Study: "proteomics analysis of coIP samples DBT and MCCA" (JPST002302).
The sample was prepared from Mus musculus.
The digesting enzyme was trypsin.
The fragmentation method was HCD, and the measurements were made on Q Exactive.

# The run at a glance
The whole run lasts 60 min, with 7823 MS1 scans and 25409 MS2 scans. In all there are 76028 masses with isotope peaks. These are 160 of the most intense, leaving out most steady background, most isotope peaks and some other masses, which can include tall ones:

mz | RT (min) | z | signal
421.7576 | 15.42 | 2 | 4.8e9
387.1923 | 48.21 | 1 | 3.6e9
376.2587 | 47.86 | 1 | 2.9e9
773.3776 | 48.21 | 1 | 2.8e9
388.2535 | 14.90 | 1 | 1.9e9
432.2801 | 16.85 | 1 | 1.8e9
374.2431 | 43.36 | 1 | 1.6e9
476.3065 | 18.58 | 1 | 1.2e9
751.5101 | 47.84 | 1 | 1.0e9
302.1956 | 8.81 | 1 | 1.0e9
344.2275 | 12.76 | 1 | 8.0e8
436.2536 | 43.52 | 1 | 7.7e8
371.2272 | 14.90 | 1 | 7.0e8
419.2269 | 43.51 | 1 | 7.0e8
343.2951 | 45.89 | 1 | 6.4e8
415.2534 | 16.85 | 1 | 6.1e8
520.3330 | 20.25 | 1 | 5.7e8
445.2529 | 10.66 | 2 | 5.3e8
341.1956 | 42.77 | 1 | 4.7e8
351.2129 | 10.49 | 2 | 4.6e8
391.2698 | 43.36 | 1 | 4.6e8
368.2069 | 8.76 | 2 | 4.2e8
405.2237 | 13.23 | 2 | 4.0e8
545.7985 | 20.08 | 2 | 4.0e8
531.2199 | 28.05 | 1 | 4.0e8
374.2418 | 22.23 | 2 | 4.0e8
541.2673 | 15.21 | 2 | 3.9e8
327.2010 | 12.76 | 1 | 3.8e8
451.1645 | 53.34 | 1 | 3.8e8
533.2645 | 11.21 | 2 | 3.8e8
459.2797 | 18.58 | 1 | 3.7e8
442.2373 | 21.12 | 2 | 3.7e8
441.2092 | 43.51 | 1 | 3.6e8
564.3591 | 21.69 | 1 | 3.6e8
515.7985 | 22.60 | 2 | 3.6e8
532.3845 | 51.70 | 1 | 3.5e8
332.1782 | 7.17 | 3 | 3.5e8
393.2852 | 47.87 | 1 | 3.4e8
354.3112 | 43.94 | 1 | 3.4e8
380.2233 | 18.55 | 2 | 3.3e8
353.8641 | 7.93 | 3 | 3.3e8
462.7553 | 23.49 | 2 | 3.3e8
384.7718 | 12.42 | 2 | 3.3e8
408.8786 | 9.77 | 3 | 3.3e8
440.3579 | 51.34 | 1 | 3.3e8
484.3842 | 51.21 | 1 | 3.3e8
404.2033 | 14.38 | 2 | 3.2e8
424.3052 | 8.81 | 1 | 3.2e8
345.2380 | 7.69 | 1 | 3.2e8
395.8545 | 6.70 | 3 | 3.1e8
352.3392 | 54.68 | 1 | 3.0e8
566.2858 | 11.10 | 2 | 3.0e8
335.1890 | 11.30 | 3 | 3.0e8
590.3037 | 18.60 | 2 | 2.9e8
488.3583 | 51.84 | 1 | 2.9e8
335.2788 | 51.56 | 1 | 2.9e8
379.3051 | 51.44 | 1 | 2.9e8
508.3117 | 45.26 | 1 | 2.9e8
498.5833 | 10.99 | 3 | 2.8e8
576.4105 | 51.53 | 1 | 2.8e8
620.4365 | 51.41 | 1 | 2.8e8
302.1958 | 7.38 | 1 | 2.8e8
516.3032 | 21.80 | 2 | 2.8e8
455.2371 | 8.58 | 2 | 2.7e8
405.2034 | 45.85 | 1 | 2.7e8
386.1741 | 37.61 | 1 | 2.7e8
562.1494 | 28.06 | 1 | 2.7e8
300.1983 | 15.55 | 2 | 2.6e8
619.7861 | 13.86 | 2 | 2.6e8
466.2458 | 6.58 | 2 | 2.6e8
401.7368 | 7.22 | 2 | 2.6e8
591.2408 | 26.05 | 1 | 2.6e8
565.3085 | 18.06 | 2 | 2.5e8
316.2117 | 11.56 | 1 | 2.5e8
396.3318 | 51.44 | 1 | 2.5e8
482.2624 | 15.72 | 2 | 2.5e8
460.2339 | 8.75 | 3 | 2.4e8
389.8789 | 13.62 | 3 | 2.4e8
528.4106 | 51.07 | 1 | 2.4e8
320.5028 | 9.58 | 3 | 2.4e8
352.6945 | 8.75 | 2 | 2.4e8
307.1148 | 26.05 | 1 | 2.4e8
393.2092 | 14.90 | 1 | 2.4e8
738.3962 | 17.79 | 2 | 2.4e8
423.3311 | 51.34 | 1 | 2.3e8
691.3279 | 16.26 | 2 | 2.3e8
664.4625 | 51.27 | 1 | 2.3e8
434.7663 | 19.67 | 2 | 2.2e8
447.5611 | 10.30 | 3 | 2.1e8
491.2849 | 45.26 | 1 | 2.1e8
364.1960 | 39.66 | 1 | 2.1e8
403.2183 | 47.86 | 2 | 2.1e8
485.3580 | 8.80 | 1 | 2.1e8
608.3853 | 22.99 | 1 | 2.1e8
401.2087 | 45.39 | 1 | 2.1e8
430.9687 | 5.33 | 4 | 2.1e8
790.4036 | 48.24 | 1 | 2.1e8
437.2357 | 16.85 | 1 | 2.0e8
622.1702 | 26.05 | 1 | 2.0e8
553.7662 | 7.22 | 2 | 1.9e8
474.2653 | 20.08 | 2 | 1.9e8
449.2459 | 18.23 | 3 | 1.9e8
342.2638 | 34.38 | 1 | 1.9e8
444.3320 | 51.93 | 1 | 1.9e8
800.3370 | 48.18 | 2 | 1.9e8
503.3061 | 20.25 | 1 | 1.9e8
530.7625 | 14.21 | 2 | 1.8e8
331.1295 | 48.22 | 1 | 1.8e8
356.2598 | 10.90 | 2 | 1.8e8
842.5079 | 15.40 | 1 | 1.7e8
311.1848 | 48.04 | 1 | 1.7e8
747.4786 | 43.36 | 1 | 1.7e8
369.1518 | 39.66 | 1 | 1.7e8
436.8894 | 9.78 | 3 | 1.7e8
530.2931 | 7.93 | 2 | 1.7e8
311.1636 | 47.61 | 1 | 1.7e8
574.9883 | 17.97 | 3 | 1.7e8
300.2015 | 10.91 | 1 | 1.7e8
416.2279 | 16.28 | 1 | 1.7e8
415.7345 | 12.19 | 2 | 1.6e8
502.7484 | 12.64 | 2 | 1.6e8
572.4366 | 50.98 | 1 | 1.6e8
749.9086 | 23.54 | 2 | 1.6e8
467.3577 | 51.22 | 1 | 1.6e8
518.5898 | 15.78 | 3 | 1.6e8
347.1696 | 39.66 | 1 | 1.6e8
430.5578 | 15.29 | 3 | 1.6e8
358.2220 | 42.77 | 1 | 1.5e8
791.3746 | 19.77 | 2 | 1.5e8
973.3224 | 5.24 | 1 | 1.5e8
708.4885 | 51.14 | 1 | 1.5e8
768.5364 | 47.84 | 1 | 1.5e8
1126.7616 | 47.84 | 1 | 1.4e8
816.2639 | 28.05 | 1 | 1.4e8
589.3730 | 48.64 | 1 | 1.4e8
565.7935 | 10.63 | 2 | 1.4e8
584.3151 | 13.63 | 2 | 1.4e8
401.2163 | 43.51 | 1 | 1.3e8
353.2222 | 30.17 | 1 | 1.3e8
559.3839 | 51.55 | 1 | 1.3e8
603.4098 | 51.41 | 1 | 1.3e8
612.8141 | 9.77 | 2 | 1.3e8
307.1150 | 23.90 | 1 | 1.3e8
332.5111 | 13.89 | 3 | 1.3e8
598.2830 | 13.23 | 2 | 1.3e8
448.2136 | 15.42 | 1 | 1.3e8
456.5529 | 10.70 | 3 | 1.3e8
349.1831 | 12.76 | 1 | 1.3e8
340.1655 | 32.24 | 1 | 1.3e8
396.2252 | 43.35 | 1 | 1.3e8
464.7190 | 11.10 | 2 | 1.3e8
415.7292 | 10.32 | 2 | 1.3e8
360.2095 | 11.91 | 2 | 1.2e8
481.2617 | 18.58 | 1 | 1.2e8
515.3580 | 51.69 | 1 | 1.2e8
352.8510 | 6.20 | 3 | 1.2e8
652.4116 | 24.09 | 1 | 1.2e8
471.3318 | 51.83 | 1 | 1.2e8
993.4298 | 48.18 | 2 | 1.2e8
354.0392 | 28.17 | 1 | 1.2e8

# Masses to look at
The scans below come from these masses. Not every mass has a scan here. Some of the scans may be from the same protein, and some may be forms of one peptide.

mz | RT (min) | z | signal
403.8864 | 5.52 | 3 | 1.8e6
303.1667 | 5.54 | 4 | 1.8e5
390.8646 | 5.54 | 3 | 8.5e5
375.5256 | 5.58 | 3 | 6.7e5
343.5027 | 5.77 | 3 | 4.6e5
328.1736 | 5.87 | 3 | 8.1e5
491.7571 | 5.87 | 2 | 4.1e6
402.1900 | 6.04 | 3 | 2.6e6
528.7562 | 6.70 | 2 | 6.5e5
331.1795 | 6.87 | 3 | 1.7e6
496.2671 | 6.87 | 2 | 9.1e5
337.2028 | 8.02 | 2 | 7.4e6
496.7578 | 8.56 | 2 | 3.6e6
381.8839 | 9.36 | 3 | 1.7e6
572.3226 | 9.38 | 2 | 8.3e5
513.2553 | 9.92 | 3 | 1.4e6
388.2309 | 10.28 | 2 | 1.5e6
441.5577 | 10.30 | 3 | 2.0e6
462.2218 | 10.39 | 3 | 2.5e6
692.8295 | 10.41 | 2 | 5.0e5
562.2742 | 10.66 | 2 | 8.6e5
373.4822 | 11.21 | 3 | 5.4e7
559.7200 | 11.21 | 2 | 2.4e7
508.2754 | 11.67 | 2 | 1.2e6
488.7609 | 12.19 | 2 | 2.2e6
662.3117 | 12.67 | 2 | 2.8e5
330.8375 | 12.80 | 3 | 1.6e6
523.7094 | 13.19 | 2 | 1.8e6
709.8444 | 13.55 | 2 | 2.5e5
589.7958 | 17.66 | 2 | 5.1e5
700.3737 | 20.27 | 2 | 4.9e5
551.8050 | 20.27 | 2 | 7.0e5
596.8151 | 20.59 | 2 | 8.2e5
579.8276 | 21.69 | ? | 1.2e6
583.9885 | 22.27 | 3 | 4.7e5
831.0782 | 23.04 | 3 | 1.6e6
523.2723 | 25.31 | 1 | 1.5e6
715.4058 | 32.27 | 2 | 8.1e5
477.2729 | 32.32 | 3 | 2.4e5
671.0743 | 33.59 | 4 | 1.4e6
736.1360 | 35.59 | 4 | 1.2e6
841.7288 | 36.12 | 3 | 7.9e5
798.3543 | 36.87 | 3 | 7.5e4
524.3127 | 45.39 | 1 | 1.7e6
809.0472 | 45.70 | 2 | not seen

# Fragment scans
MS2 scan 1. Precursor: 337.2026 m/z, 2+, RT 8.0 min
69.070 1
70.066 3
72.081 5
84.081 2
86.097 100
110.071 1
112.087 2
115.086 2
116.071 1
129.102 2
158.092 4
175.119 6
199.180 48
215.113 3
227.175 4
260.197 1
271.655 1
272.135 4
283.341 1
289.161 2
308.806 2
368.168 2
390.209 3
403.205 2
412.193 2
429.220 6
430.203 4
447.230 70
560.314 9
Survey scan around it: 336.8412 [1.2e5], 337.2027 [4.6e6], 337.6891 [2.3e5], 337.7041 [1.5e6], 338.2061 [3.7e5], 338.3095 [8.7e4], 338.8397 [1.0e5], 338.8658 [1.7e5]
Peak labels:
| m/z | ion |
|---|---|
| 175.119 | y1 +R |
| 289.161 | y3 +GG |
| 390.209 | y4 +T |
| 447.230 | y5 +G |
| 560.314 | y6 +I |
| 227.175 | b2 +LI |
| 158.092 | y1-NH3 |
| 215.113 | y2-NH3 |
| 272.135 | y3-NH3 |
| 429.220 | y5-H2O |
| 430.203 | y5-NH3 |
| 271.655 | y6-H2O++ |
| 199.180 | a2 |
| 86.097 | imm(L/I) |
| 112.087 | imm(R-NH3) |
Interpretation: LIGTGGR
Confidence: 0.99
Alternatives: none

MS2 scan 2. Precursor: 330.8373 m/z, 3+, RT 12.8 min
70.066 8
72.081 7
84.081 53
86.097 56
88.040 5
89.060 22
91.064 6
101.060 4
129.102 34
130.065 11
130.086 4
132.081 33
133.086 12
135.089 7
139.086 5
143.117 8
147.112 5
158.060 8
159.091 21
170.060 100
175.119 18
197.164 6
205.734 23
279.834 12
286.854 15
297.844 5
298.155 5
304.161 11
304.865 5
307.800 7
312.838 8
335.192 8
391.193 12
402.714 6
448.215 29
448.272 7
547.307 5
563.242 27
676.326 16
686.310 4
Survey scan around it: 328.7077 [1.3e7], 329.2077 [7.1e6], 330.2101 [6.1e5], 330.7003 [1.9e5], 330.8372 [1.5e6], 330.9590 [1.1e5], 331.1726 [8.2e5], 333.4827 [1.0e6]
Peak labels:
| m/z | ion |
|---|---|
| 175.119 | y1 +R |
| 304.161 | y2 +E |
| 391.193 | y3 +S |
| 448.215 | y4 +G |
| 563.242 | y5 +D |
| 676.326 | y6 +I |
| 402.714 | y7++ +K |
| 298.155 | b2-NH3 |
| 84.081 | imm(K-NH3) |
| 86.097 | imm(L/I) |
| 88.040 | imm(D) |
| 159.091 | imm(W) |
Interpretation: WKIDGSER
Confidence: 0.99
Alternatives: none

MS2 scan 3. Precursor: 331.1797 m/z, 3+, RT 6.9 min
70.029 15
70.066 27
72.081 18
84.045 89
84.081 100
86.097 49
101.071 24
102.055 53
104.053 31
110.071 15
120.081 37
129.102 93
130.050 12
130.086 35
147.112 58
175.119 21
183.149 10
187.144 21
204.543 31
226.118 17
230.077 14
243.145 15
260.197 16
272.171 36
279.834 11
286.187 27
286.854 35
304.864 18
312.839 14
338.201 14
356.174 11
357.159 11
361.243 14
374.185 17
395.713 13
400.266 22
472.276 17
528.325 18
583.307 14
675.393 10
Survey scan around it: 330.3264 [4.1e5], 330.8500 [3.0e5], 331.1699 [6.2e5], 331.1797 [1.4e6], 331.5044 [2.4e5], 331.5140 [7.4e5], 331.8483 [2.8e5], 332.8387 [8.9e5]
Peak labels:
| m/z | ion |
|---|---|
| 147.112 | y1 +K |
| 260.197 | y2 +I |
| 361.243 | y3 +T |
| 243.145 | b2 +KN |
| 374.185 | b3 +M |
| 129.102 | y1-H2O |
| 130.086 | y1-NH3 |
| 472.276 | y4-NH3 |
| 226.118 | b2-NH3 |
| 356.174 | b3-H2O |
| 357.159 | b3-NH3 |
| 84.045 | imm(E-H2O) |
| 84.081 | imm(K-NH3) |
| 86.097 | imm(L/I) |
| 101.071 | imm(Q) |
| 102.055 | imm(E) |
| 104.053 | imm(M) |
Interpretation: KNMEQTIK
Confidence: 0.99
Alternatives: none

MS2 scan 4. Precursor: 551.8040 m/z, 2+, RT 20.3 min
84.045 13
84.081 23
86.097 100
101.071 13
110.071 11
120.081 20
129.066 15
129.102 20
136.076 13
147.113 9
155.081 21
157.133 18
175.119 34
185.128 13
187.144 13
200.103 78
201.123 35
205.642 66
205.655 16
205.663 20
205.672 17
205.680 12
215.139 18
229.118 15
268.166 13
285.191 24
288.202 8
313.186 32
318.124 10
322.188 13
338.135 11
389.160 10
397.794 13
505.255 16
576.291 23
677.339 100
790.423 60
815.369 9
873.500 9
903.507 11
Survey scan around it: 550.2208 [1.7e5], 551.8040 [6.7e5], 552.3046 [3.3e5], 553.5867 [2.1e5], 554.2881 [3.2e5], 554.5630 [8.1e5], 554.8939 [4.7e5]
Peak labels:
| m/z | ion |
|---|---|
| 175.119 | y1 +R |
| 505.255 | y4 +VAC[Carbamidomethyl] |
| 576.291 | y5 +A |
| 677.339 | y6 +T |
| 790.423 | y7 +I |
| 903.507 | y8 +L |
| 129.066 | b2 +GA |
| 200.103 | b3 +A |
| 313.186 | b4 +L |
| 318.124 | y2-NH3 |
| 389.160 | y3-NH3 |
| 101.071 | a2 |
| 285.191 | a4 |
| 157.133 | internal-AL-CO |
| 185.128 | internal-AL |
| 187.144 | internal-IT-CO |
| 215.139 | internal-IT |
| 86.097 | imm(L/I) |
Interpretation: GAALITAVAC[Carbamidomethyl]R
Confidence: 0.99
Alternatives: none

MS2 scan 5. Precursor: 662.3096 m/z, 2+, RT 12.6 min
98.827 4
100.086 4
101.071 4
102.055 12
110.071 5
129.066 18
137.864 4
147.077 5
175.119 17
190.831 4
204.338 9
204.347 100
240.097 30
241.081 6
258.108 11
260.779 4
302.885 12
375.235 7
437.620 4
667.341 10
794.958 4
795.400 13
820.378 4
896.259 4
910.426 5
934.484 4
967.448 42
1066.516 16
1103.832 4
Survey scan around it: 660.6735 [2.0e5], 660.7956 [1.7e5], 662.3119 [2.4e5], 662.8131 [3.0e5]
Peak labels:
| m/z | ion |
|---|---|
| 175.119 | y1 +R |
| 375.235 | y3 +TV |
| 667.341 | y5 +YQ[Deamidated] |
| 795.400 | y6 +Q |
| 910.426 | y7 +D |
| 967.448 | y8 +G |
| 1066.516 | y9 +V |
| 258.108 | b2 +EQ |
| 240.097 | b2-H2O |
| 241.081 | b2-NH3 |
| 102.055 | a1 |
| 101.071 | imm(Q) |
Interpretation: EQVGDQYQ[Deamidated]TVR
Confidence: 0.95
Alternatives: none

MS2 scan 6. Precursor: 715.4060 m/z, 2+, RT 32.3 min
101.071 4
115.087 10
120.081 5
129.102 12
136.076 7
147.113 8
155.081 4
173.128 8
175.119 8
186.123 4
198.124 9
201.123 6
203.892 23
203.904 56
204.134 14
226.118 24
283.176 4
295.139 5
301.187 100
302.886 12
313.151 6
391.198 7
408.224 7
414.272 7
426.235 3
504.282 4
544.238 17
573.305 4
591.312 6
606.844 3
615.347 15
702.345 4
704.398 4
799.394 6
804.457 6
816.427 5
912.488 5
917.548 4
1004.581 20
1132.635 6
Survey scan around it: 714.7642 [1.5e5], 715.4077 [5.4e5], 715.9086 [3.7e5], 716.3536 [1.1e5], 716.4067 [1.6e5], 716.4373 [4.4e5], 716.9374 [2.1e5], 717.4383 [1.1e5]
Peak labels:
| m/z | ion |
|---|---|
| 147.113 | y1 +K |
| 204.134 | y2 +G |
| 301.187 | y3 +P |
| 414.272 | y4 +L |
| 804.457 | y7 +YNL |
| 917.548 | y8 +I |
| 1004.581 | y9 +S |
| 1132.635 | y10 +Q |
| 615.347 | y11++ +P |
| 201.123 | b2 +LS |
| 426.235 | b4 +PQ |
| 129.102 | y1-H2O |
| 186.123 | y2-H2O |
| 283.176 | y3-H2O |
| 408.224 | b4-H2O |
| 173.128 | a2 |
| 155.081 | internal-PG |
| 198.124 | internal-PQ-CO |
| 226.118 | internal-PQ |
| 295.139 | internal-SPQ-H2O |
| 313.151 | internal-SPQ |
| 391.198 | internal-IYN |
| 504.282 | internal-IYNL |
| 101.071 | imm(Q) |
| 136.076 | imm(Y) |
Interpretation: LSPQSIYNLLPGK
Confidence: 0.99
Alternatives: none

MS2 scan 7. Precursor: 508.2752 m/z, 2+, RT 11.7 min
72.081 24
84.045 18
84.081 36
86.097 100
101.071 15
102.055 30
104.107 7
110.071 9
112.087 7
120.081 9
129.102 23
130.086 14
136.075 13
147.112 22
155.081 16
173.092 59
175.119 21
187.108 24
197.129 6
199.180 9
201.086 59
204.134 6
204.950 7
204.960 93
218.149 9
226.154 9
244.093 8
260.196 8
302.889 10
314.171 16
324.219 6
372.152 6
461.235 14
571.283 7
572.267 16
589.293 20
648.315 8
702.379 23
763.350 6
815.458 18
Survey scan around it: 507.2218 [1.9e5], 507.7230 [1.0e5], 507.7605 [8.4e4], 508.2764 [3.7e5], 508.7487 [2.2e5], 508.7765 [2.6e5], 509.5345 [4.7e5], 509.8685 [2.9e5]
Peak labels:
| m/z | ion |
|---|---|
| 147.112 | y1 +K |
| 218.149 | y2 +A |
| 461.235 | y4 +NE |
| 589.293 | y5 +Q |
| 702.379 | y6 +L |
| 815.458 | y7 +L |
| 201.086 | b2 +AE |
| 314.171 | b3 +L |
| 129.102 | y1-H2O |
| 130.086 | y1-NH3 |
| 571.283 | y5-H2O |
| 572.267 | y5-NH3 |
| 173.092 | a2 |
| 244.093 | internal-NE |
| 372.152 | internal-QNE |
| 84.045 | imm(E-H2O) |
| 84.081 | imm(K-NH3) |
| 86.097 | imm(L/I) |
| 101.071 | imm(Q) |
| 102.055 | imm(E) |
Interpretation: AELLQNEAK
Confidence: 0.99
Alternatives: none

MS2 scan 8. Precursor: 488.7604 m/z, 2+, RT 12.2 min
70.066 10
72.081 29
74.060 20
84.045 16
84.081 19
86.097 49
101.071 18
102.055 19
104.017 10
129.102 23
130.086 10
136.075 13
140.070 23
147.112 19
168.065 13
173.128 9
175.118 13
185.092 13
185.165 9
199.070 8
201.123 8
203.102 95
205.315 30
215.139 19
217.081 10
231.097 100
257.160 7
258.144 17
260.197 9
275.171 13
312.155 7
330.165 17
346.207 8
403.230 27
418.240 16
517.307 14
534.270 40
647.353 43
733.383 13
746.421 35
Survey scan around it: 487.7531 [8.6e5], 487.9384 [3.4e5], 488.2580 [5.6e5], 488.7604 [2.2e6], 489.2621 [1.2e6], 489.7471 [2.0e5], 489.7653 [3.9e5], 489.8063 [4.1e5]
Peak labels:
| m/z | ion |
|---|---|
| 147.112 | y1 +K |
| 275.171 | y2 +Q |
| 346.207 | y3 +A |
| 403.230 | y4 +G |
| 534.270 | y5 +M |
| 647.353 | y6 +L |
| 746.421 | y7 +V |
| 231.097 | b2 +TE |
| 330.165 | b3 +V |
| 129.102 | y1-H2O |
| 130.086 | y1-NH3 |
| 257.160 | y2-H2O |
| 258.144 | y2-NH3 |
| 312.155 | b3-H2O |
| 74.060 | a1 |
| 203.102 | a2 |
| 72.081 | imm(V) |
| 84.045 | imm(E-H2O) |
| 84.081 | imm(K-NH3) |
| 86.097 | imm(L/I) |
| 101.071 | imm(Q) |
| 102.055 | imm(E) |
Interpretation: TEVLMGAQK
Confidence: 0.99
Alternatives: none

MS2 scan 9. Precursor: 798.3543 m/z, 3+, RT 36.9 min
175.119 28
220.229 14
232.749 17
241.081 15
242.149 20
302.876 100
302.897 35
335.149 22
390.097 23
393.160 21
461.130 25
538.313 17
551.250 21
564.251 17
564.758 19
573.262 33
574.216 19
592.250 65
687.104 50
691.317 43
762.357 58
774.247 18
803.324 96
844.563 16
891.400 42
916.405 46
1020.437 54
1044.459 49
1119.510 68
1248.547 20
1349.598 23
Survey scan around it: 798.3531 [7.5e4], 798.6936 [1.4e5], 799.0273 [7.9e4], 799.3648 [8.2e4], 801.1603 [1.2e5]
Peak labels:
| m/z | ion |
|---|---|
| 175.119 | y1 +R |
| 335.149 | y2 +C[Carbamidomethyl] |
| 592.250 | y4 +QE |
| 691.317 | y5 +V |
| 762.357 | y6 +A |
| 891.400 | y7 +E |
| 1020.437 | y8 +E |
| 1119.510 | y9 +V |
| 1248.547 | y10 +E |
| 1349.598 | y11 +T |
| 461.130 | b4 |
| 574.216 | b5 +L |
| 803.324 | b7 +TQ |
| 916.405 | b8 +L |
| 1044.459 | b9 +Q |
| 551.250 | y9-H2O++ |
| 242.149 | internal-QL |
Interpretation: M[Oxidation]E[Dehydrated]SDLTQLQTEVEEAVQEC[Carbamidomethyl]R
Confidence: 0.30
Alternatives: M[Oxidation]ESD[Dehydrated]LTQLQTEVEEAVQEC[Carbamidomethyl]R 0.25; M[Oxidation]ES[Dehydrated]DLTQLQTEVEEAVQEC[Carbamidomethyl]R 0.20; M[Oxidation]ESDLT[Dehydrated]QLQTEVEEAVQEC[Carbamidomethyl]R 0.10
Positional isomers that this scan does not fully resolve.

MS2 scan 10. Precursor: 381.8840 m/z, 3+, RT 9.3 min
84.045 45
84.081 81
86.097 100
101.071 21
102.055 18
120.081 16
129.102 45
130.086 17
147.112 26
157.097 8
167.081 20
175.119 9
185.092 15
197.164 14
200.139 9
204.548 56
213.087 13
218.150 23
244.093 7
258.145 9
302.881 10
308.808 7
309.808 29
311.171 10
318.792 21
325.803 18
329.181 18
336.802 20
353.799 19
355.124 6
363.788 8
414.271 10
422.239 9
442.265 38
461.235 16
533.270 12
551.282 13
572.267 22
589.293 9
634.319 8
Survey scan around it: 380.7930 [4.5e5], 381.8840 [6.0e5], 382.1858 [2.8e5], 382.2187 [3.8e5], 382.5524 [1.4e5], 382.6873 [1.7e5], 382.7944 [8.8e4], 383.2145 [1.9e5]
Against scan 7, this peptide measures about 128.09 Da heavier. Shared peaks include scan 7's y1, y2, y4 and y5. Moved by the same mass: scan 7's b2 to 329.181 (b3 here), b3 to 442.265 (b4 here).
Peak labels:
| m/z | ion |
|---|---|
| 147.112 | y1 +K |
| 218.150 | y2 +A |
| 461.235 | y4 +NE |
| 589.293 | y5 +Q |
| 200.139 | b2 +KA |
| 329.181 | b3 +E |
| 442.265 | b4 +L |
| 129.102 | y1-H2O |
| 130.086 | y1-NH3 |
| 572.267 | y5-NH3 |
| 311.171 | b3-H2O |
| 414.271 | a4 |
| 84.045 | imm(E-H2O) |
| 84.081 | imm(K-NH3) |
| 86.097 | imm(L/I) |
| 101.071 | imm(Q) |
| 102.055 | imm(E) |
Interpretation: KAELLQNEAK
Confidence: 0.99
Alternatives: none

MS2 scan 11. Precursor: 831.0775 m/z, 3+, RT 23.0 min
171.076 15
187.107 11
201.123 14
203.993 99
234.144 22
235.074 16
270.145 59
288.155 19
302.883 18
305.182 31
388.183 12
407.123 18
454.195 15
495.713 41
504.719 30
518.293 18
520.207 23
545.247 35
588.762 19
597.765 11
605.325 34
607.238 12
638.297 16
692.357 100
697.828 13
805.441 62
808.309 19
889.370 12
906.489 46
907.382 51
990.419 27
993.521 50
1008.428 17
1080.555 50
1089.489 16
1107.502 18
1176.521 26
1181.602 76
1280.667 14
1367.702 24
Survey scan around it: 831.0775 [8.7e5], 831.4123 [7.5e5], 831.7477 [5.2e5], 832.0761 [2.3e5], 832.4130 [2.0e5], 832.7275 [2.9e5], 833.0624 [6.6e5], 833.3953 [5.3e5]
Peak labels:
| m/z | ion |
|---|---|
| 1080.555 | y11 |
| 993.521 | y21++ |
Interpretation: GEPGYSEGARPGPPGPKGDPGLPGDK picked at isotope +2
Confidence: 0.40
Alternatives: none

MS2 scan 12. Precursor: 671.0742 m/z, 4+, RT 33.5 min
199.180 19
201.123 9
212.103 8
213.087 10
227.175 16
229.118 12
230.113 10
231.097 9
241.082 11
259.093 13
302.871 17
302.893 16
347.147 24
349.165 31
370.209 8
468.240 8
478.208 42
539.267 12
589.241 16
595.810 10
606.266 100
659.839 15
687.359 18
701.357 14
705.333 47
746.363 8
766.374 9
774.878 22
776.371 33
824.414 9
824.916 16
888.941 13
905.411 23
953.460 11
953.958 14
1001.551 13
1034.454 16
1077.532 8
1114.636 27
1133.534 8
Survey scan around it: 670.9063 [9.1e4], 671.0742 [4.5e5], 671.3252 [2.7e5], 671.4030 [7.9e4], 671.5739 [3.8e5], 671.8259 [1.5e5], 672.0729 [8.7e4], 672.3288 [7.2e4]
Peak labels:
| m/z | ion |
|---|---|
| 349.165 | y2 +C[Carbamidomethyl]R[Methyl] |
| 478.208 | y3 +E |
| 606.266 | y4 +Q |
| 705.333 | y5 +V |
| 776.371 | y6 +A |
| 905.411 | y7 +E |
| 1034.454 | y8 +E |
| 1133.534 | y9 +V |
| 1077.532 | b9 |
| 539.267 | b9++ |
| 595.810 | b10++ +L |
| 659.839 | b11++ +Q |
| 774.878 | b13++ +TE |
| 824.414 | b14++ +V |
| 888.941 | b15++ +E |
| 953.460 | b16++ +E |
| 231.097 | y3-NH3++ |
| 589.241 | y4-NH3 |
| 701.357 | b12-H2O++ |
| 766.374 | b13-NH3++ |
| 201.123 | internal-DL-CO |
| 212.103 | internal-TQ-H2O |
| 229.118 | internal-DL |
| 230.113 | internal-TQ |
| 241.082 | internal-EE-H2O |
| 259.093 | internal-EE |
| 370.209 | internal-QLQ |
| 824.916 | b14++ isotope |
| 953.958 | b16++ isotope |
Interpretation: KKM[Oxidation]ESDLTQLQTEVEEAVQEC[Carbamidomethyl]R[Methyl]
Confidence: 0.60
Alternatives: KKM[Oxidation]ESDLTQLQTEVEEAVQE[Methyl]C[Carbamidomethyl]R 0.30
Positional isomers that this scan does not fully resolve.

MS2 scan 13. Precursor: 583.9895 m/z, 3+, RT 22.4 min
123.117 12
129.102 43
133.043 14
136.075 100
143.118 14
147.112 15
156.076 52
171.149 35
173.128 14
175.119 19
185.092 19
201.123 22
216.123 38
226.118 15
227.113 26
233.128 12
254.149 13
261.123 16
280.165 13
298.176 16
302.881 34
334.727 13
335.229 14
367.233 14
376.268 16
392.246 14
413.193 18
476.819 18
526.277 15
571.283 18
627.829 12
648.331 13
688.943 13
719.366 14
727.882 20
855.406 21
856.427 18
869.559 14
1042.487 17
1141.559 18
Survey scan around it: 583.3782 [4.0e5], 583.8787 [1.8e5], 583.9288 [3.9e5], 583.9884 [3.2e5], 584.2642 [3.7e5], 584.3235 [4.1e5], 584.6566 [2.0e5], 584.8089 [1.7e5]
Peak labels:
| m/z | ion |
|---|---|
| 175.119 | y1 +R |
| 648.331 | y6 |
| 719.366 | y7 +A |
| 856.427 | y8 +H |
| 1042.487 | y10 +AD |
| 1141.559 | y11 +V |
| 571.283 | y11++ |
| 627.829 | y12++ +L |
| 727.882 | y14++ +SL |
| 171.149 | a2 |
| 280.165 | internal-PSL-H2O |
| 298.176 | internal-PSL |
Interpretation: VVPSLLVADHAESSAVR
Confidence: 0.99
Alternatives: none

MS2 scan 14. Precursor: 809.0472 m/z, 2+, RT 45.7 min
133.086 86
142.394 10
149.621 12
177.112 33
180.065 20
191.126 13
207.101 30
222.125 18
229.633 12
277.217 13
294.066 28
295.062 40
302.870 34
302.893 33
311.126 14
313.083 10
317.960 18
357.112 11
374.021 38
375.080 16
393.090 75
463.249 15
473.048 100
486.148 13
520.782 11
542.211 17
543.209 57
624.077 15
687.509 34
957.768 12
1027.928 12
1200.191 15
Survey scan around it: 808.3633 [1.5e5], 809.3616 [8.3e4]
Peak labels: no assignments
Interpretation: unknown

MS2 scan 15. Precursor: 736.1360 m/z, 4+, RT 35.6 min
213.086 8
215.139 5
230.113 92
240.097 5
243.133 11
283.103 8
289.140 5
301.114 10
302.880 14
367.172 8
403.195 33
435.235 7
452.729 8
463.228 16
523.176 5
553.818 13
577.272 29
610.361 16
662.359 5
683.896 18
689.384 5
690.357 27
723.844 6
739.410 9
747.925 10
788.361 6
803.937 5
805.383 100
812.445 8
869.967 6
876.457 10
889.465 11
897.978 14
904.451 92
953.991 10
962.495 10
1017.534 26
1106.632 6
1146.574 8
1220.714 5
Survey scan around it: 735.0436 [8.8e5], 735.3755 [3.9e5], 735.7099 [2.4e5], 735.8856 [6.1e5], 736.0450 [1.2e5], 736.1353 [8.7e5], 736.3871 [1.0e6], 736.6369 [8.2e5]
Peak labels:
| m/z | ion |
|---|---|
| 869.967 | y15++ |
| 463.228 | b4 |
| 577.272 | b5 +N |
| 690.357 | b6 +I |
| 805.383 | b7 +D |
| 904.451 | b8 +V |
| 1017.534 | b9 +L |
| 1146.574 | b10 +E |
| 788.361 | b7-NH3 |
| 662.359 | a6 |
| 876.457 | a8 |
Interpretation: LGEYNIDVLEGGEQFIDASKIIRHPK
Confidence: 0.90
Alternatives: none

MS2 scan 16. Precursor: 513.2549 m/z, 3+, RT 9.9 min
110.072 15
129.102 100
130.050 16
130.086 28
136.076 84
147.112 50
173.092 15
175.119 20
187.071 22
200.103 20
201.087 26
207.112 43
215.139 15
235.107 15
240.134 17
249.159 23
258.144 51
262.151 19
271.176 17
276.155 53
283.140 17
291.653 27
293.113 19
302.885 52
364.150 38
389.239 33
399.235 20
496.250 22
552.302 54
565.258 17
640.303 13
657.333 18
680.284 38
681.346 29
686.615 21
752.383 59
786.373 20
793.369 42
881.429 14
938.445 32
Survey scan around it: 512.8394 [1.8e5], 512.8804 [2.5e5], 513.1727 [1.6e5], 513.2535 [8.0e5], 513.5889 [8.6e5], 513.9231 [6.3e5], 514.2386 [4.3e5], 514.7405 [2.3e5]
Peak labels:
| m/z | ion |
|---|---|
| 147.112 | y1 +K |
| 276.155 | y2 +E |
| 389.239 | y3 +I |
| 552.302 | y4 +Y |
| 681.346 | y5 +E |
| 752.383 | y6 +A |
| 881.429 | y7 +E |
| 938.445 | y8 +G |
| 271.176 | b3 +KAA |
| 399.235 | b4 +Q |
| 657.333 | b7 +NSG |
| 786.373 | b8 +E |
| 129.102 | y1-H2O |
| 130.086 | y1-NH3 |
| 258.144 | y2-H2O |
| 496.250 | b5-NH3 |
| 291.653 | b6-H2O++ |
| 640.303 | b7-NH3 |
| 173.092 | internal-EA-CO |
| 187.071 | internal-GE |
| 200.103 | internal-AQ |
| 201.087 | internal-EA |
| 293.113 | internal-EY |
| 364.150 | internal-AEY |
| 136.076 | imm(Y) |
Interpretation: KAAQNSGEAEYIEK
Confidence: 0.99
Alternatives: none

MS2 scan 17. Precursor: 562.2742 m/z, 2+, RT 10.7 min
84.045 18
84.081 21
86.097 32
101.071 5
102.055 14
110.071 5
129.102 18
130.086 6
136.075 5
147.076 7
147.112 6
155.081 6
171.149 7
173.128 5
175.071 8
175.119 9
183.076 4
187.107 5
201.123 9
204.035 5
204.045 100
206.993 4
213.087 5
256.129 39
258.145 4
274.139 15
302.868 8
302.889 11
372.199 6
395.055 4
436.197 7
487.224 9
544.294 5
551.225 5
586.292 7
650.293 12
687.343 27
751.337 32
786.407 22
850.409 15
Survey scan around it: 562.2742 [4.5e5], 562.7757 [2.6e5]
Peak labels:
| m/z | ion |
|---|---|
| 175.119 | y1 +R |
| 436.197 | y4 +M[Oxidation]GG |
| 551.225 | y5 +D |
| 650.293 | y6 +V |
| 751.337 | y7 +T |
| 850.409 | y8 +V |
| 175.071 | b2 +SS |
| 274.139 | b3 +V |
| 372.199 | y4-CH4SO |
| 487.224 | y5-CH4SO |
| 586.292 | y6-CH4SO |
| 687.343 | y7-CH4SO |
| 786.407 | y8-CH4SO |
| 256.129 | b3-H2O |
| 147.076 | a2 |
Interpretation: SSVVTVDM[Oxidation]GGR
Confidence: 0.99
Alternatives: none

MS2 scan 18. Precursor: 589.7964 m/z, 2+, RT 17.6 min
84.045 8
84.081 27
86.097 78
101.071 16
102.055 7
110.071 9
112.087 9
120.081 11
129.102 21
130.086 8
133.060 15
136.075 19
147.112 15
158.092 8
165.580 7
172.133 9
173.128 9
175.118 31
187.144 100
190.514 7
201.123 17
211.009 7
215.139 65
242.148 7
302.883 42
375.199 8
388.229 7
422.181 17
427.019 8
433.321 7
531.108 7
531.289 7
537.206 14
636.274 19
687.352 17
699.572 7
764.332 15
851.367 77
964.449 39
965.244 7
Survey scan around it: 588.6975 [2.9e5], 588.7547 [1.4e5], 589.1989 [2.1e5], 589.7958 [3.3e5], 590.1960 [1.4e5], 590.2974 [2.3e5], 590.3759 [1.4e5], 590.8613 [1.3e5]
Peak labels:
| m/z | ion |
|---|---|
| 175.118 | y1 +R |
| 422.181 | y3 +SC[Carbamidomethyl] |
| 537.206 | y4 +D |
| 636.274 | y5 +V |
| 764.332 | y6 +Q |
| 851.367 | y7 +S |
| 964.449 | y8 +I |
| 215.139 | b2 +TL |
| 158.092 | y1-NH3 |
| 187.144 | a2 |
| 173.128 | internal-IS-CO |
| 201.123 | internal-IS |
| 84.045 | imm(Q-NH3) |
| 86.097 | imm(L/I) |
| 101.071 | imm(Q) |
| 112.087 | imm(R-NH3) |
Interpretation: TLISQVDSC[Carbamidomethyl]R
Confidence: 0.99
Alternatives: none

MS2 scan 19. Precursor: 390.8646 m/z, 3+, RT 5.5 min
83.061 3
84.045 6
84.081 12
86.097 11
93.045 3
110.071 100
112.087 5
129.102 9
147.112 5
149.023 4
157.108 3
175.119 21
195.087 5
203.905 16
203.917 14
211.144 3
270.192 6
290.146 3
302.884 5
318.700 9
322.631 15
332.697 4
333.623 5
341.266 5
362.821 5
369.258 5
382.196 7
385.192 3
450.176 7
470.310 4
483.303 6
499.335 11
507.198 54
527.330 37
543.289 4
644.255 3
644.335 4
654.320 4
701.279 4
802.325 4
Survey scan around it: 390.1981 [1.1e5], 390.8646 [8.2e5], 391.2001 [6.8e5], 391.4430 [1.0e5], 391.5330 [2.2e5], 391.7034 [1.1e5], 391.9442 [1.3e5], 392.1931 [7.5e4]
Peak labels:
| m/z | ion |
|---|---|
| 175.119 | y1 +R |
| 290.146 | y2 +D |
| 450.176 | y3 +C[Carbamidomethyl] |
| 507.198 | y4 +G |
| 644.255 | y5 +H |
| 322.631 | y5++ |
| 701.279 | y6 +G |
| 802.325 | y7 +T |
| 270.192 | b2 +RL |
| 369.258 | b3 +V |
| 470.310 | b4 +T |
| 527.330 | b5 +G |
| 332.697 | b6++ +H |
| 157.108 | y1-H2O |
| 341.266 | a3 |
| 499.335 | a5 |
| 385.192 | prec-NH3+++ |
| 195.087 | internal-GH |
| 86.097 | imm(L/I) |
| 110.071 | imm(H) |
| 112.087 | imm(R-NH3) |
Interpretation: RLVTGHGC[Carbamidomethyl]DR
Confidence: 0.99
Alternatives: none

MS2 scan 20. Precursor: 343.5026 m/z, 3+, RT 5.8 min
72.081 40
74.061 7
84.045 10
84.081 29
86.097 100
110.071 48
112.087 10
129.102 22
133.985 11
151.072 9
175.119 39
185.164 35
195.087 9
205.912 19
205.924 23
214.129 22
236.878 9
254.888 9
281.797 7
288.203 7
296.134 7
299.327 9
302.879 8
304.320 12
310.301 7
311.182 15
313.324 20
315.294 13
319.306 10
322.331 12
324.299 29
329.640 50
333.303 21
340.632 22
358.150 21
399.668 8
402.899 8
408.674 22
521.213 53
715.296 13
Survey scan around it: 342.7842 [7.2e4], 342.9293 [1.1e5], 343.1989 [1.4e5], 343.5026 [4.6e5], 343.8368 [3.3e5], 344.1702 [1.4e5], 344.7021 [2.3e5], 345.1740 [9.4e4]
Peak labels: no assignments
Interpretation: no confident match

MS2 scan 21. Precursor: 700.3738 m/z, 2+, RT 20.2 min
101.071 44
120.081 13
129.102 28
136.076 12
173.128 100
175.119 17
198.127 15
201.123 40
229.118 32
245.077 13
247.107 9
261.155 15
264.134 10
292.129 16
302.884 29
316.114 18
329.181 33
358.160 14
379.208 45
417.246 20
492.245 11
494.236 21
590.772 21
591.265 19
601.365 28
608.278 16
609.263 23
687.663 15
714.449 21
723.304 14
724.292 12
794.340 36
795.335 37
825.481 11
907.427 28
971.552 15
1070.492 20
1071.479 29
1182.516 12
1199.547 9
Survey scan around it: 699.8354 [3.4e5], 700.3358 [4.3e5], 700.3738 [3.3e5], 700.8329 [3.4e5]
Peak labels:
| m/z | ion |
|---|---|
| 261.155 | y3 +GGK |
| 417.246 | y4 +K[Formyl] |
| 601.365 | y6 +AL |
| 714.449 | y7 +L |
| 971.552 | y9 +EQ |
| 229.118 | b2 +LD |
| 358.160 | b3 +E |
| 129.102 | y1-H2O |
| 825.481 | y8-NH3 |
| 201.123 | a2 |
| 316.114 | internal-DEA |
| 101.071 | imm(Q) |
Interpretation: LDEAEQLALK[Formyl]GGK
Confidence: 0.45
Alternatives: LDEAEQIALK[Formyl]GGK 0.45
Leucine and isoleucine cannot be told apart here.

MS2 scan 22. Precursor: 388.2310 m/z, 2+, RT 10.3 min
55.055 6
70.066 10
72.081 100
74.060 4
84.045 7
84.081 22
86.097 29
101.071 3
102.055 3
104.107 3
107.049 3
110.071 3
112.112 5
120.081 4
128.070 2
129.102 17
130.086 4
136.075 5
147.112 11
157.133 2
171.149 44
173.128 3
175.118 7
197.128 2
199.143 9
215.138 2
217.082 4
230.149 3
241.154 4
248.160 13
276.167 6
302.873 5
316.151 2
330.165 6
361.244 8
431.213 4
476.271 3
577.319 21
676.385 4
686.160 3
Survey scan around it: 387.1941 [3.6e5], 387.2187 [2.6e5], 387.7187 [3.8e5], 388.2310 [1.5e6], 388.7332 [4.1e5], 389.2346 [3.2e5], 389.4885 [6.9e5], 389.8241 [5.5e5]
Peak labels:
| m/z | ion |
|---|---|
| 147.112 | y1 +K |
| 248.160 | y2 +T |
| 361.244 | y3 +L |
| 577.319 | y5 +ES |
| 676.385 | y6 +V |
| 199.143 | b2 +VV |
| 129.102 | y1-H2O |
| 130.086 | y1-NH3 |
| 230.149 | y2-H2O |
| 171.149 | a2 |
| 197.128 | internal-LT-H2O |
| 215.138 | internal-LT |
| 217.082 | internal-ES |
| 316.151 | internal-VES |
| 330.165 | internal-ESL |
| 431.213 | internal-ESLT |
| 72.081 | imm(V) |
| 74.060 | imm(T) |
| 84.045 | imm(E-H2O) |
| 84.081 | imm(K-NH3) |
| 86.097 | imm(L/I) |
| 102.055 | imm(E) |
Interpretation: VVESLTK
Confidence: 0.98
Alternatives: none

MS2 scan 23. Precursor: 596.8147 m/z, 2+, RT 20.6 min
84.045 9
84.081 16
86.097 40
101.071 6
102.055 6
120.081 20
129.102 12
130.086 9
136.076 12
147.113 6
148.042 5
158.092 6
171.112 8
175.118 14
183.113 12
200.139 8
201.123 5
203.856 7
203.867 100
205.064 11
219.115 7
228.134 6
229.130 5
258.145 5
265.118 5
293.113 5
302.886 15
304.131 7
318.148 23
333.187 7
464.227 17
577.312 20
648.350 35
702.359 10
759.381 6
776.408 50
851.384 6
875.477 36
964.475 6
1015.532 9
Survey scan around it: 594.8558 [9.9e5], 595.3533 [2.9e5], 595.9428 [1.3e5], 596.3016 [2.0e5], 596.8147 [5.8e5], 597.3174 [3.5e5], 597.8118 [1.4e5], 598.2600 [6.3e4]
Peak labels:
| m/z | ion |
|---|---|
| 175.118 | y1 +R |
| 333.187 | y3 +SA |
| 464.227 | y4 +M |
| 577.312 | y5 +I |
| 648.350 | y6 +A |
| 776.408 | y7 +Q |
| 875.477 | y8 +V |
| 171.112 | b2 +LG |
| 318.148 | b3 +M[Oxidation] |
| 158.092 | y1-NH3 |
| 229.130 | y2-NH3 |
| 759.381 | y7-NH3 |
| 1015.532 | y10-CH4SO |
| 200.139 | internal-VQ-CO |
| 205.064 | internal-GM[Oxidation] |
| 228.134 | internal-VQ |
| 304.131 | internal-GM[Oxidation]V |
| 84.045 | imm(Q-NH3) |
| 86.097 | imm(L/I) |
| 101.071 | imm(Q) |
Interpretation: LGM[Oxidation]VQAIMSAR
Confidence: 0.99
Alternatives: none

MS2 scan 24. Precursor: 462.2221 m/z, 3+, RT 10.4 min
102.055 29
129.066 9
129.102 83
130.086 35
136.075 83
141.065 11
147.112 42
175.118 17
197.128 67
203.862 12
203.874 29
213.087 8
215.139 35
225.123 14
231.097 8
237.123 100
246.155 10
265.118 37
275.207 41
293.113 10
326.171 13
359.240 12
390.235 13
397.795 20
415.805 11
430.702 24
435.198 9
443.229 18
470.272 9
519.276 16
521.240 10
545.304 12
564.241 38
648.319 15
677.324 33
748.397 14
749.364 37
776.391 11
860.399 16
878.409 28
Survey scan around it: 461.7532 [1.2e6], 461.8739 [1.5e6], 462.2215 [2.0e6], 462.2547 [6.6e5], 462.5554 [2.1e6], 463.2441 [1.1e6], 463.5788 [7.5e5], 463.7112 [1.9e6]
Peak labels:
| m/z | ion |
|---|---|
| 147.112 | y1 +K |
| 275.207 | y2 +K |
| 390.235 | y3 +D |
| 519.276 | y4 +E |
| 648.319 | y5 +E |
| 749.364 | y6 +T |
| 878.409 | y7 +Q[Deamidated] |
| 521.240 | y8++ +Y |
| 129.102 | y1-H2O |
| 130.086 | y1-NH3 |
| 860.399 | y7-H2O |
| 430.702 | y7-H2O++ |
| 225.123 | b2-H2O |
| 326.171 | b3-H2O |
| 102.055 | a1 |
| 215.139 | a2 |
| 213.087 | internal-Q[Deamidated]T-H2O |
| 231.097 | internal-Q[Deamidated]T |
| 237.123 | internal-TY-CO |
| 265.118 | internal-TY |
| 293.113 | internal-YQ[Deamidated] |
| 136.075 | imm(Y) |
Interpretation: ELTYQ[Deamidated]TEEDKK
Confidence: 0.99
Alternatives: none

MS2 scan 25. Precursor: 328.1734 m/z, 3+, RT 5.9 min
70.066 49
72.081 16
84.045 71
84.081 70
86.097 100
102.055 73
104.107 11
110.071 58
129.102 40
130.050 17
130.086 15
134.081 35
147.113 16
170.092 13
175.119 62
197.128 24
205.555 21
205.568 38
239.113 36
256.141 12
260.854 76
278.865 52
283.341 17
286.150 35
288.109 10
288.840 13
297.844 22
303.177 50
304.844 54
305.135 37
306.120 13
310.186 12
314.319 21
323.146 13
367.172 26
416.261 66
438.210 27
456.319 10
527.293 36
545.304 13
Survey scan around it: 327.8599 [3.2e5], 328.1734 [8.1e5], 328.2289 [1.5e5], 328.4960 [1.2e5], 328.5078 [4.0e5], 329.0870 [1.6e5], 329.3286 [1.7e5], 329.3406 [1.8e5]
Peak labels:
| m/z | ion |
|---|---|
| 175.119 | y1 +R |
| 303.177 | y2 +Q |
| 416.261 | y3 +L |
| 545.304 | y4 +E |
| 239.113 | b2 +HT |
| 367.172 | b3 +Q |
| 438.210 | b4 +A |
| 286.150 | y2-NH3 |
| 527.293 | y4-H2O |
| 84.045 | imm(E-H2O) |
| 86.097 | imm(L/I) |
| 102.055 | imm(E) |
| 110.071 | imm(H) |
Interpretation: HTQAELQR
Confidence: 0.99
Alternatives: none

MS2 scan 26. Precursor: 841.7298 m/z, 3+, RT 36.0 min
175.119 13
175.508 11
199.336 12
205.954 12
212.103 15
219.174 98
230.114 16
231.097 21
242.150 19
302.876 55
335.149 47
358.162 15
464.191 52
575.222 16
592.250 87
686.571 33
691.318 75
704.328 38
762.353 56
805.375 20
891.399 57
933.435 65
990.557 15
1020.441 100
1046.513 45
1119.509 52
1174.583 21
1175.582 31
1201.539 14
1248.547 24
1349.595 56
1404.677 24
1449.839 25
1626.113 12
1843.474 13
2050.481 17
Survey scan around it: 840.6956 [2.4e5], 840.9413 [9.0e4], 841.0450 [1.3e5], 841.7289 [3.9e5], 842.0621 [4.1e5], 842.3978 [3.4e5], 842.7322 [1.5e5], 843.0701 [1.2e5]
Peak labels:
| m/z | ion |
|---|---|
| 175.119 | y1 +R |
| 335.149 | y2 +C[Carbamidomethyl] |
| 464.191 | y3 +E |
| 592.250 | y4 +Q |
| 691.318 | y5 +V |
| 762.353 | y6 +A |
| 891.399 | y7 +E |
| 1020.441 | y8 +E |
| 1119.509 | y9 +V |
| 1248.547 | y10 +E |
| 1349.595 | y11 +T |
| 704.328 | b6 |
| 805.375 | b7 +T |
| 933.435 | b8 +Q |
| 1046.513 | b9 +L |
| 1174.583 | b10 +Q |
| 1404.677 | b12 +TE |
| 575.222 | y4-NH3 |
| 212.103 | internal-TQ-H2O |
| 230.114 | internal-TQ |
| 231.097 | internal-TE |
| 242.150 | internal-QL |
| 358.162 | internal-EVE |
| 1175.582 | b10 isotope |
Interpretation: KMESDLTQLQTEVEEAVQEC[Carbamidomethyl]R
Confidence: 0.99
Alternatives: none

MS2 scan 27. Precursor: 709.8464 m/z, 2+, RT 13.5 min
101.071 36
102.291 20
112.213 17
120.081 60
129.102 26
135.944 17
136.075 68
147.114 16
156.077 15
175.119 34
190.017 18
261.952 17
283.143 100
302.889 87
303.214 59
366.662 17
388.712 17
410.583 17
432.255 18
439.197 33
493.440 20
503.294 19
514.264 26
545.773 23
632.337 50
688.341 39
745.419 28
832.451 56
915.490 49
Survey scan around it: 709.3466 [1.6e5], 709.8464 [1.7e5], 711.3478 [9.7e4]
Peak labels:
| m/z | ion |
|---|---|
| 175.119 | y1 +R |
| 303.214 | y2 +K |
| 432.255 | y3 +E |
| 503.294 | y4 +A |
| 632.337 | y5 +E |
| 745.419 | y6 +L |
| 832.451 | y7 +S |
| 439.197 | b3 +YFQ |
| 915.490 | y8-CH4SO |
| 283.143 | a2 |
| 101.071 | imm(Q) |
| 120.081 | imm(F) |
| 136.075 | imm(Y) |
Interpretation: YFQM[Oxidation]SLEAEKR picked at isotope +1
Confidence: 0.99
Alternatives: none

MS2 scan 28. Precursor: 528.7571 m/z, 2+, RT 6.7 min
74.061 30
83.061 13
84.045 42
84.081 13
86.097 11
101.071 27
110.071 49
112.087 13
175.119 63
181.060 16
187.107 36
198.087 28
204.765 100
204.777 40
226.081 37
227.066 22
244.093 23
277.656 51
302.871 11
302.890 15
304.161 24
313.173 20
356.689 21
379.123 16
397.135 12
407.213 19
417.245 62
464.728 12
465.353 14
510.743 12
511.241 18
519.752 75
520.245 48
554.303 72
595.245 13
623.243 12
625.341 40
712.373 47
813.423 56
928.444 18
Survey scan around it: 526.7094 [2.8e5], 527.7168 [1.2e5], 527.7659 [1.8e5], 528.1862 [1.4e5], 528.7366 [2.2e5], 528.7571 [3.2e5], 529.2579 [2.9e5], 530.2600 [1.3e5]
Peak labels:
| m/z | ion |
|---|---|
| 175.119 | y1 +R |
| 304.161 | y2 +E |
| 417.245 | y3 +L |
| 554.303 | y4 +H |
| 277.656 | y4++ |
| 625.341 | y5 +A |
| 313.173 | y5++ |
| 712.373 | y6 +S |
| 356.689 | y6++ |
| 813.423 | y7 +T |
| 407.213 | y7++ |
| 928.444 | y8 +D |
| 464.728 | y8++ |
| 244.093 | b2 +QD |
| 226.081 | b2-H2O |
| 227.066 | b2-NH3 |
| 623.243 | b6-NH3 |
| 101.071 | a1 |
| 519.752 | prec-H2O++ |
| 520.245 | prec-NH3++ |
| 74.061 | imm(T) |
| 84.045 | imm(E-H2O) |
| 86.097 | imm(L/I) |
| 110.071 | imm(H) |
| 112.087 | imm(R-NH3) |
Interpretation: QDTSAHLER
Confidence: 0.99
Alternatives: none

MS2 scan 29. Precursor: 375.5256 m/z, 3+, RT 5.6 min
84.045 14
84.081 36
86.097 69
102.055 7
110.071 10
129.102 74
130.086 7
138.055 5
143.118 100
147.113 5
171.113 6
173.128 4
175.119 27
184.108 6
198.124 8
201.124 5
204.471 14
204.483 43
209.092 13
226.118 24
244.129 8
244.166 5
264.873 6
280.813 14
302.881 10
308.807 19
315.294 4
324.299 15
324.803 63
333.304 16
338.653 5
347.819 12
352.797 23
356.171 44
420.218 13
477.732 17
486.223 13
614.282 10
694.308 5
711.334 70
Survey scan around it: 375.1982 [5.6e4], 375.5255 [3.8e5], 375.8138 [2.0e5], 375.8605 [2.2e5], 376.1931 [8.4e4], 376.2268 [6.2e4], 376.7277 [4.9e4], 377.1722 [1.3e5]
Peak labels:
| m/z | ion |
|---|---|
| 175.119 | y1 +R |
| 486.223 | y3 +C[Propionamide]H |
| 614.282 | y4 +Q |
| 711.334 | y5 +P |
| 356.171 | y5++ |
| 420.218 | y6++ +K |
| 477.732 | y7++ +D |
| 171.113 | b2 +GI |
| 694.308 | y5-NH3 |
| 143.118 | a2 |
| 198.124 | internal-PQ-CO |
| 226.118 | internal-PQ |
| 244.129 | internal-DK |
| 84.045 | imm(Q-NH3) |
| 84.081 | imm(K-NH3) |
| 86.097 | imm(L/I) |
| 110.071 | imm(H) |
Interpretation: GIDKPQC[Propionamide]HR
Confidence: 0.75
Alternatives: none

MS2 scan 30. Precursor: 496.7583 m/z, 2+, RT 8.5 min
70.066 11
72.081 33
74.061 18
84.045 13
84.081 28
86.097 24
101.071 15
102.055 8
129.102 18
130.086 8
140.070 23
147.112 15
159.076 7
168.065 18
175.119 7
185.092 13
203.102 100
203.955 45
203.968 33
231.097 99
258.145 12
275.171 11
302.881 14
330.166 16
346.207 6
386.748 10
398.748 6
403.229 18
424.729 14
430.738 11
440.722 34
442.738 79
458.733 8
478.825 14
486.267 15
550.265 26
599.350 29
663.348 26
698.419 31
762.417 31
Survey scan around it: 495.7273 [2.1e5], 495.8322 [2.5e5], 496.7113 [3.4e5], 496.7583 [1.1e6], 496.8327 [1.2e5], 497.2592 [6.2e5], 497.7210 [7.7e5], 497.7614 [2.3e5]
Compared with scan 8, the neutral mass is about 16.00 Da heavier. The peaks in common include scan 8's b2, b3, y1, y2, y3 and y4. Moved by the same mass: scan 8's y5 to 550.265, y6 to 663.348, y7 to 762.417.
Peak labels:
| m/z | ion |
|---|---|
| 147.112 | y1 +K |
| 275.171 | y2 +Q |
| 346.207 | y3 +A |
| 403.229 | y4 +G |
| 550.265 | y5 +M[Oxidation] |
| 663.348 | y6 +L |
| 762.417 | y7 +V |
| 231.097 | b2 +TE |
| 330.166 | b3 +V |
| 129.102 | y1-H2O |
| 130.086 | y1-NH3 |
| 258.145 | y2-NH3 |
| 486.267 | y5-CH4SO |
| 599.350 | y6-CH4SO |
| 698.419 | y7-CH4SO |
| 74.061 | a1 |
| 203.102 | a2 |
| 72.081 | imm(V) |
| 84.045 | imm(E-H2O) |
| 84.081 | imm(K-NH3) |
| 86.097 | imm(L/I) |
| 101.071 | imm(Q) |
| 102.055 | imm(E) |
Interpretation: TEVLM[Oxidation]GAQK
Confidence: 0.99
Alternatives: none

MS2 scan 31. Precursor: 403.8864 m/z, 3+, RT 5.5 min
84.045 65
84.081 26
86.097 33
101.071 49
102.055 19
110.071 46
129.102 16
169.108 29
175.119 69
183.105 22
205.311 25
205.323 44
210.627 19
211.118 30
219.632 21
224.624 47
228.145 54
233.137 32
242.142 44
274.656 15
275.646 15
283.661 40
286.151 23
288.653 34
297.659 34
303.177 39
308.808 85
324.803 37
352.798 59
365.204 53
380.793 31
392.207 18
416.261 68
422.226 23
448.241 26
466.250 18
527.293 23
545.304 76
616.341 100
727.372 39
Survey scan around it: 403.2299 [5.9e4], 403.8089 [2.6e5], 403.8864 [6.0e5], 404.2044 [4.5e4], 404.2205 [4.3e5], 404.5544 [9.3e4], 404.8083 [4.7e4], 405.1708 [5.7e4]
Compared with scan 25, this peptide measures about 227.14 Da heavier. The peaks in common include scan 25's y1, y2, y3 and y4. Moved by the same mass: that scan's b2 to 466.250 (b4 here).
Peak labels:
| m/z | ion |
|---|---|
| 175.119 | y1 +R |
| 303.177 | y2 +Q |
| 416.261 | y3 +L |
| 545.304 | y4 +E |
| 616.341 | y5 +A |
| 228.145 | b2 +AR |
| 365.204 | b3 +H |
| 183.105 | b3++ |
| 466.250 | b4 +T |
| 297.659 | b5++ +Q |
| 286.151 | y2-NH3 |
| 527.293 | y4-H2O |
| 727.372 | y6-NH3 |
| 211.118 | b2-NH3 |
| 448.241 | b4-H2O |
| 224.624 | b4-H2O++ |
| 288.653 | b5-H2O++ |
| 84.045 | imm(E-H2O) |
| 86.097 | imm(L/I) |
| 101.071 | imm(Q) |
| 102.055 | imm(E) |
| 110.071 | imm(H) |
Interpretation: ARHTQAELQR
Confidence: 0.99
Alternatives: none

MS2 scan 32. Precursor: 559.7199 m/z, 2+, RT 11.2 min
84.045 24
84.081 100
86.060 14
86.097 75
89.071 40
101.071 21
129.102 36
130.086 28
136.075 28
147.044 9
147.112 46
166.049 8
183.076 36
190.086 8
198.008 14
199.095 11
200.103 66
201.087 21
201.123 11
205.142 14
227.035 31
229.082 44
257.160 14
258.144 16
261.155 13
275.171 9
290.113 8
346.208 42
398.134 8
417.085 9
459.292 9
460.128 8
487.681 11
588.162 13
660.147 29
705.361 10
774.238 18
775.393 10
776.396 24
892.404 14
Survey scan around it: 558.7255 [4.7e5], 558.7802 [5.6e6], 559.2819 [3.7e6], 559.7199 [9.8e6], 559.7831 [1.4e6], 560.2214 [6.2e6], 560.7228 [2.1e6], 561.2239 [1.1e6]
Peak labels:
| m/z | ion |
|---|---|
| 147.112 | y1 +K |
| 275.171 | y2 +Q |
| 346.208 | y3 +A |
| 459.292 | y4 +I |
| 200.103 | b2 +AQ |
| 660.147 | b5 +YE[Cation:Fe]D |
| 129.102 | y1-H2O |
| 130.086 | y1-NH3 |
| 257.160 | y2-H2O |
| 258.144 | y2-NH3 |
| 183.076 | b2-NH3 |
| 84.045 | imm(Q-NH3) |
| 84.081 | imm(K-NH3) |
| 86.097 | imm(L/I) |
| 101.071 | imm(Q) |
| 136.075 | imm(Y) |
Interpretation: AQYEDIAQK and an iron(III) ion in place of three protons (+52.911 Da), position not fixed by the fragments
Confidence: 0.90
Alternatives: none

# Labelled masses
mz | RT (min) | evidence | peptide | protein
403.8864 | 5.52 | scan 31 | ARHTQAELQR | Lamb2
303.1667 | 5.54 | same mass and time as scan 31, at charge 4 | ARHTQAELQR | Lamb2
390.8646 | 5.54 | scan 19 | RLVTGHGC[Carbamidomethyl]DR | Lamb2
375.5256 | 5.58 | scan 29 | GIDKPQC[Propionamide]HR (uncertain) | Lamb2, if the peptide is right
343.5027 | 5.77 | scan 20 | no label | -
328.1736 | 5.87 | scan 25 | HTQAELQR | Lamb2
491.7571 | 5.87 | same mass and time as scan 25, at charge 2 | HTQAELQR | Lamb2
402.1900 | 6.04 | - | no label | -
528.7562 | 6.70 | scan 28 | QDTSAHLER | Myh6 (or a close relative)
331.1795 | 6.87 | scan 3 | KNMEQTIK | Myh6 (or a close relative)
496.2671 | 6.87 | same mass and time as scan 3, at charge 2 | KNMEQTIK | Myh6 (or a close relative)
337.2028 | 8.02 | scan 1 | LIGTGGR | Lamb2
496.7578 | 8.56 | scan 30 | TEVLM[Oxidation]GAQK | Lamb2
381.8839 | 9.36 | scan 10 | KAELLQNEAK | Lamb1
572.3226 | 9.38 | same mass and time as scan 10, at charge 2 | KAELLQNEAK | Lamb1
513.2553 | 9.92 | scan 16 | KAAQNSGEAEYIEK | Lamb1
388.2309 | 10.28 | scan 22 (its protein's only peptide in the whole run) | VVESLTK | Nrk (rests on one peptide)
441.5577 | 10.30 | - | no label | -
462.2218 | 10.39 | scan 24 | ELTYQ[Deamidated]TEEDKK | Myh6
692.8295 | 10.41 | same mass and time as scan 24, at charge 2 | ELTYQ[Deamidated]TEEDKK | Myh6
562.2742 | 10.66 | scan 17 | SSVVTVDM[Oxidation]GGR | Vwa8
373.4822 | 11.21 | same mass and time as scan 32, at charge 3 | AQYEDIAQK and an iron(III) ion in place of three protons (+52.911 Da), position not fixed by the fragments | KRT1 of Homo sapiens (or a close relative), a contaminant
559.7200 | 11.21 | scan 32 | AQYEDIAQK, carrying an iron(III) ion in place of three protons (+52.911 Da) at an undetermined site | KRT1 of Homo sapiens (or a close relative), a contaminant
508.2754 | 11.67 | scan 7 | AELLQNEAK | Lamb1
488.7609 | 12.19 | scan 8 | TEVLMGAQK | Lamb2
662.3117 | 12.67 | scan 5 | EQVGDQYQ[Deamidated]TVR | Lamb2
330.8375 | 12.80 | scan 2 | WKIDGSER | IgE L chain kappa (A0A0D5ZY64)
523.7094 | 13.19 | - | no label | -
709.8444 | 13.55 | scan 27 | YFQM[Oxidation]SLEAEKR picked at isotope +1 | Lamb1
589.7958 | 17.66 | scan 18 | TLISQVDSC[Carbamidomethyl]R | Ccdc141
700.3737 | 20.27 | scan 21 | LDEAEQLALK[Formyl]GGK (I or L uncertain) | Myh6 (or a close relative)
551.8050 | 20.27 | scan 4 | GAALITAVAC[Carbamidomethyl]R | Hk2
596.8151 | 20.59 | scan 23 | LGM[Oxidation]VQAIMSAR | Lamb2
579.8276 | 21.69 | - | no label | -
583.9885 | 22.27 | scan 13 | VVPSLLVADHAESSAVR | Dsg2
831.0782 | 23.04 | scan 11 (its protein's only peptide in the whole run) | GEPGYSEGARPGPPGPKGDPGLPGDK picked at isotope +2 (only a guess) | Col4a3, if the peptide is right (rests on one peptide)
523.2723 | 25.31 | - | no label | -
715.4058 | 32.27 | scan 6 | LSPQSIYNLLPGK | Pzp
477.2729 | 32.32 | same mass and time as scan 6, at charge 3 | LSPQSIYNLLPGK | Pzp
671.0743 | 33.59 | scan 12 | KKM[Oxidation]ESDLTQLQTEVEEAVQEC[Carbamidomethyl]R[Methyl] (site uncertain) | Myh6
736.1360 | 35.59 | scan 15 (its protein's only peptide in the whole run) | LGEYNIDVLEGGEQFIDASKIIRHPK | Anionic trypsin (Q29463) of Bos taurus, a contaminant (rests on one peptide)
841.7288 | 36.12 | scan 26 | KMESDLTQLQTEVEEAVQEC[Carbamidomethyl]R | Myh6
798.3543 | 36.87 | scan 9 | M[Oxidation]E[Dehydrated]SDLTQLQTEVEEAVQEC[Carbamidomethyl]R (site uncertain) | Myh6
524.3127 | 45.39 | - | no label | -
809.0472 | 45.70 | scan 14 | no label | -

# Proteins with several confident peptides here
- Scans 1, 5, 8, 19, 23, 25, 30 and 31: 7 peptides of Laminin subunit beta-2 (Lamb2, Q61292). These scans cover residues 498-507, 698-704, 1239-1249, 1369-1377, 1457-1466 and 1705-1715 of its 1799 residues. Scan 29 may belong here too.
- Scans 3, 9, 12, 21, 24, 26 and 28: 7 peptides of Myosin-6 (Myh6, Q02566). These scans cover residues 1730-1751, 1775-1783, 1786-1793, 1799-1811 and 1851-1861 of its 1938 residues. 3 of the peptides could also come from a close relative.
- Scans 7, 10, 16 and 27: 4 peptides of Laminin subunit beta-1 (Lamb1, P02469). These scans cover residues 1324-1334, 1661-1674 and 1718-1727 of its 1786 residues.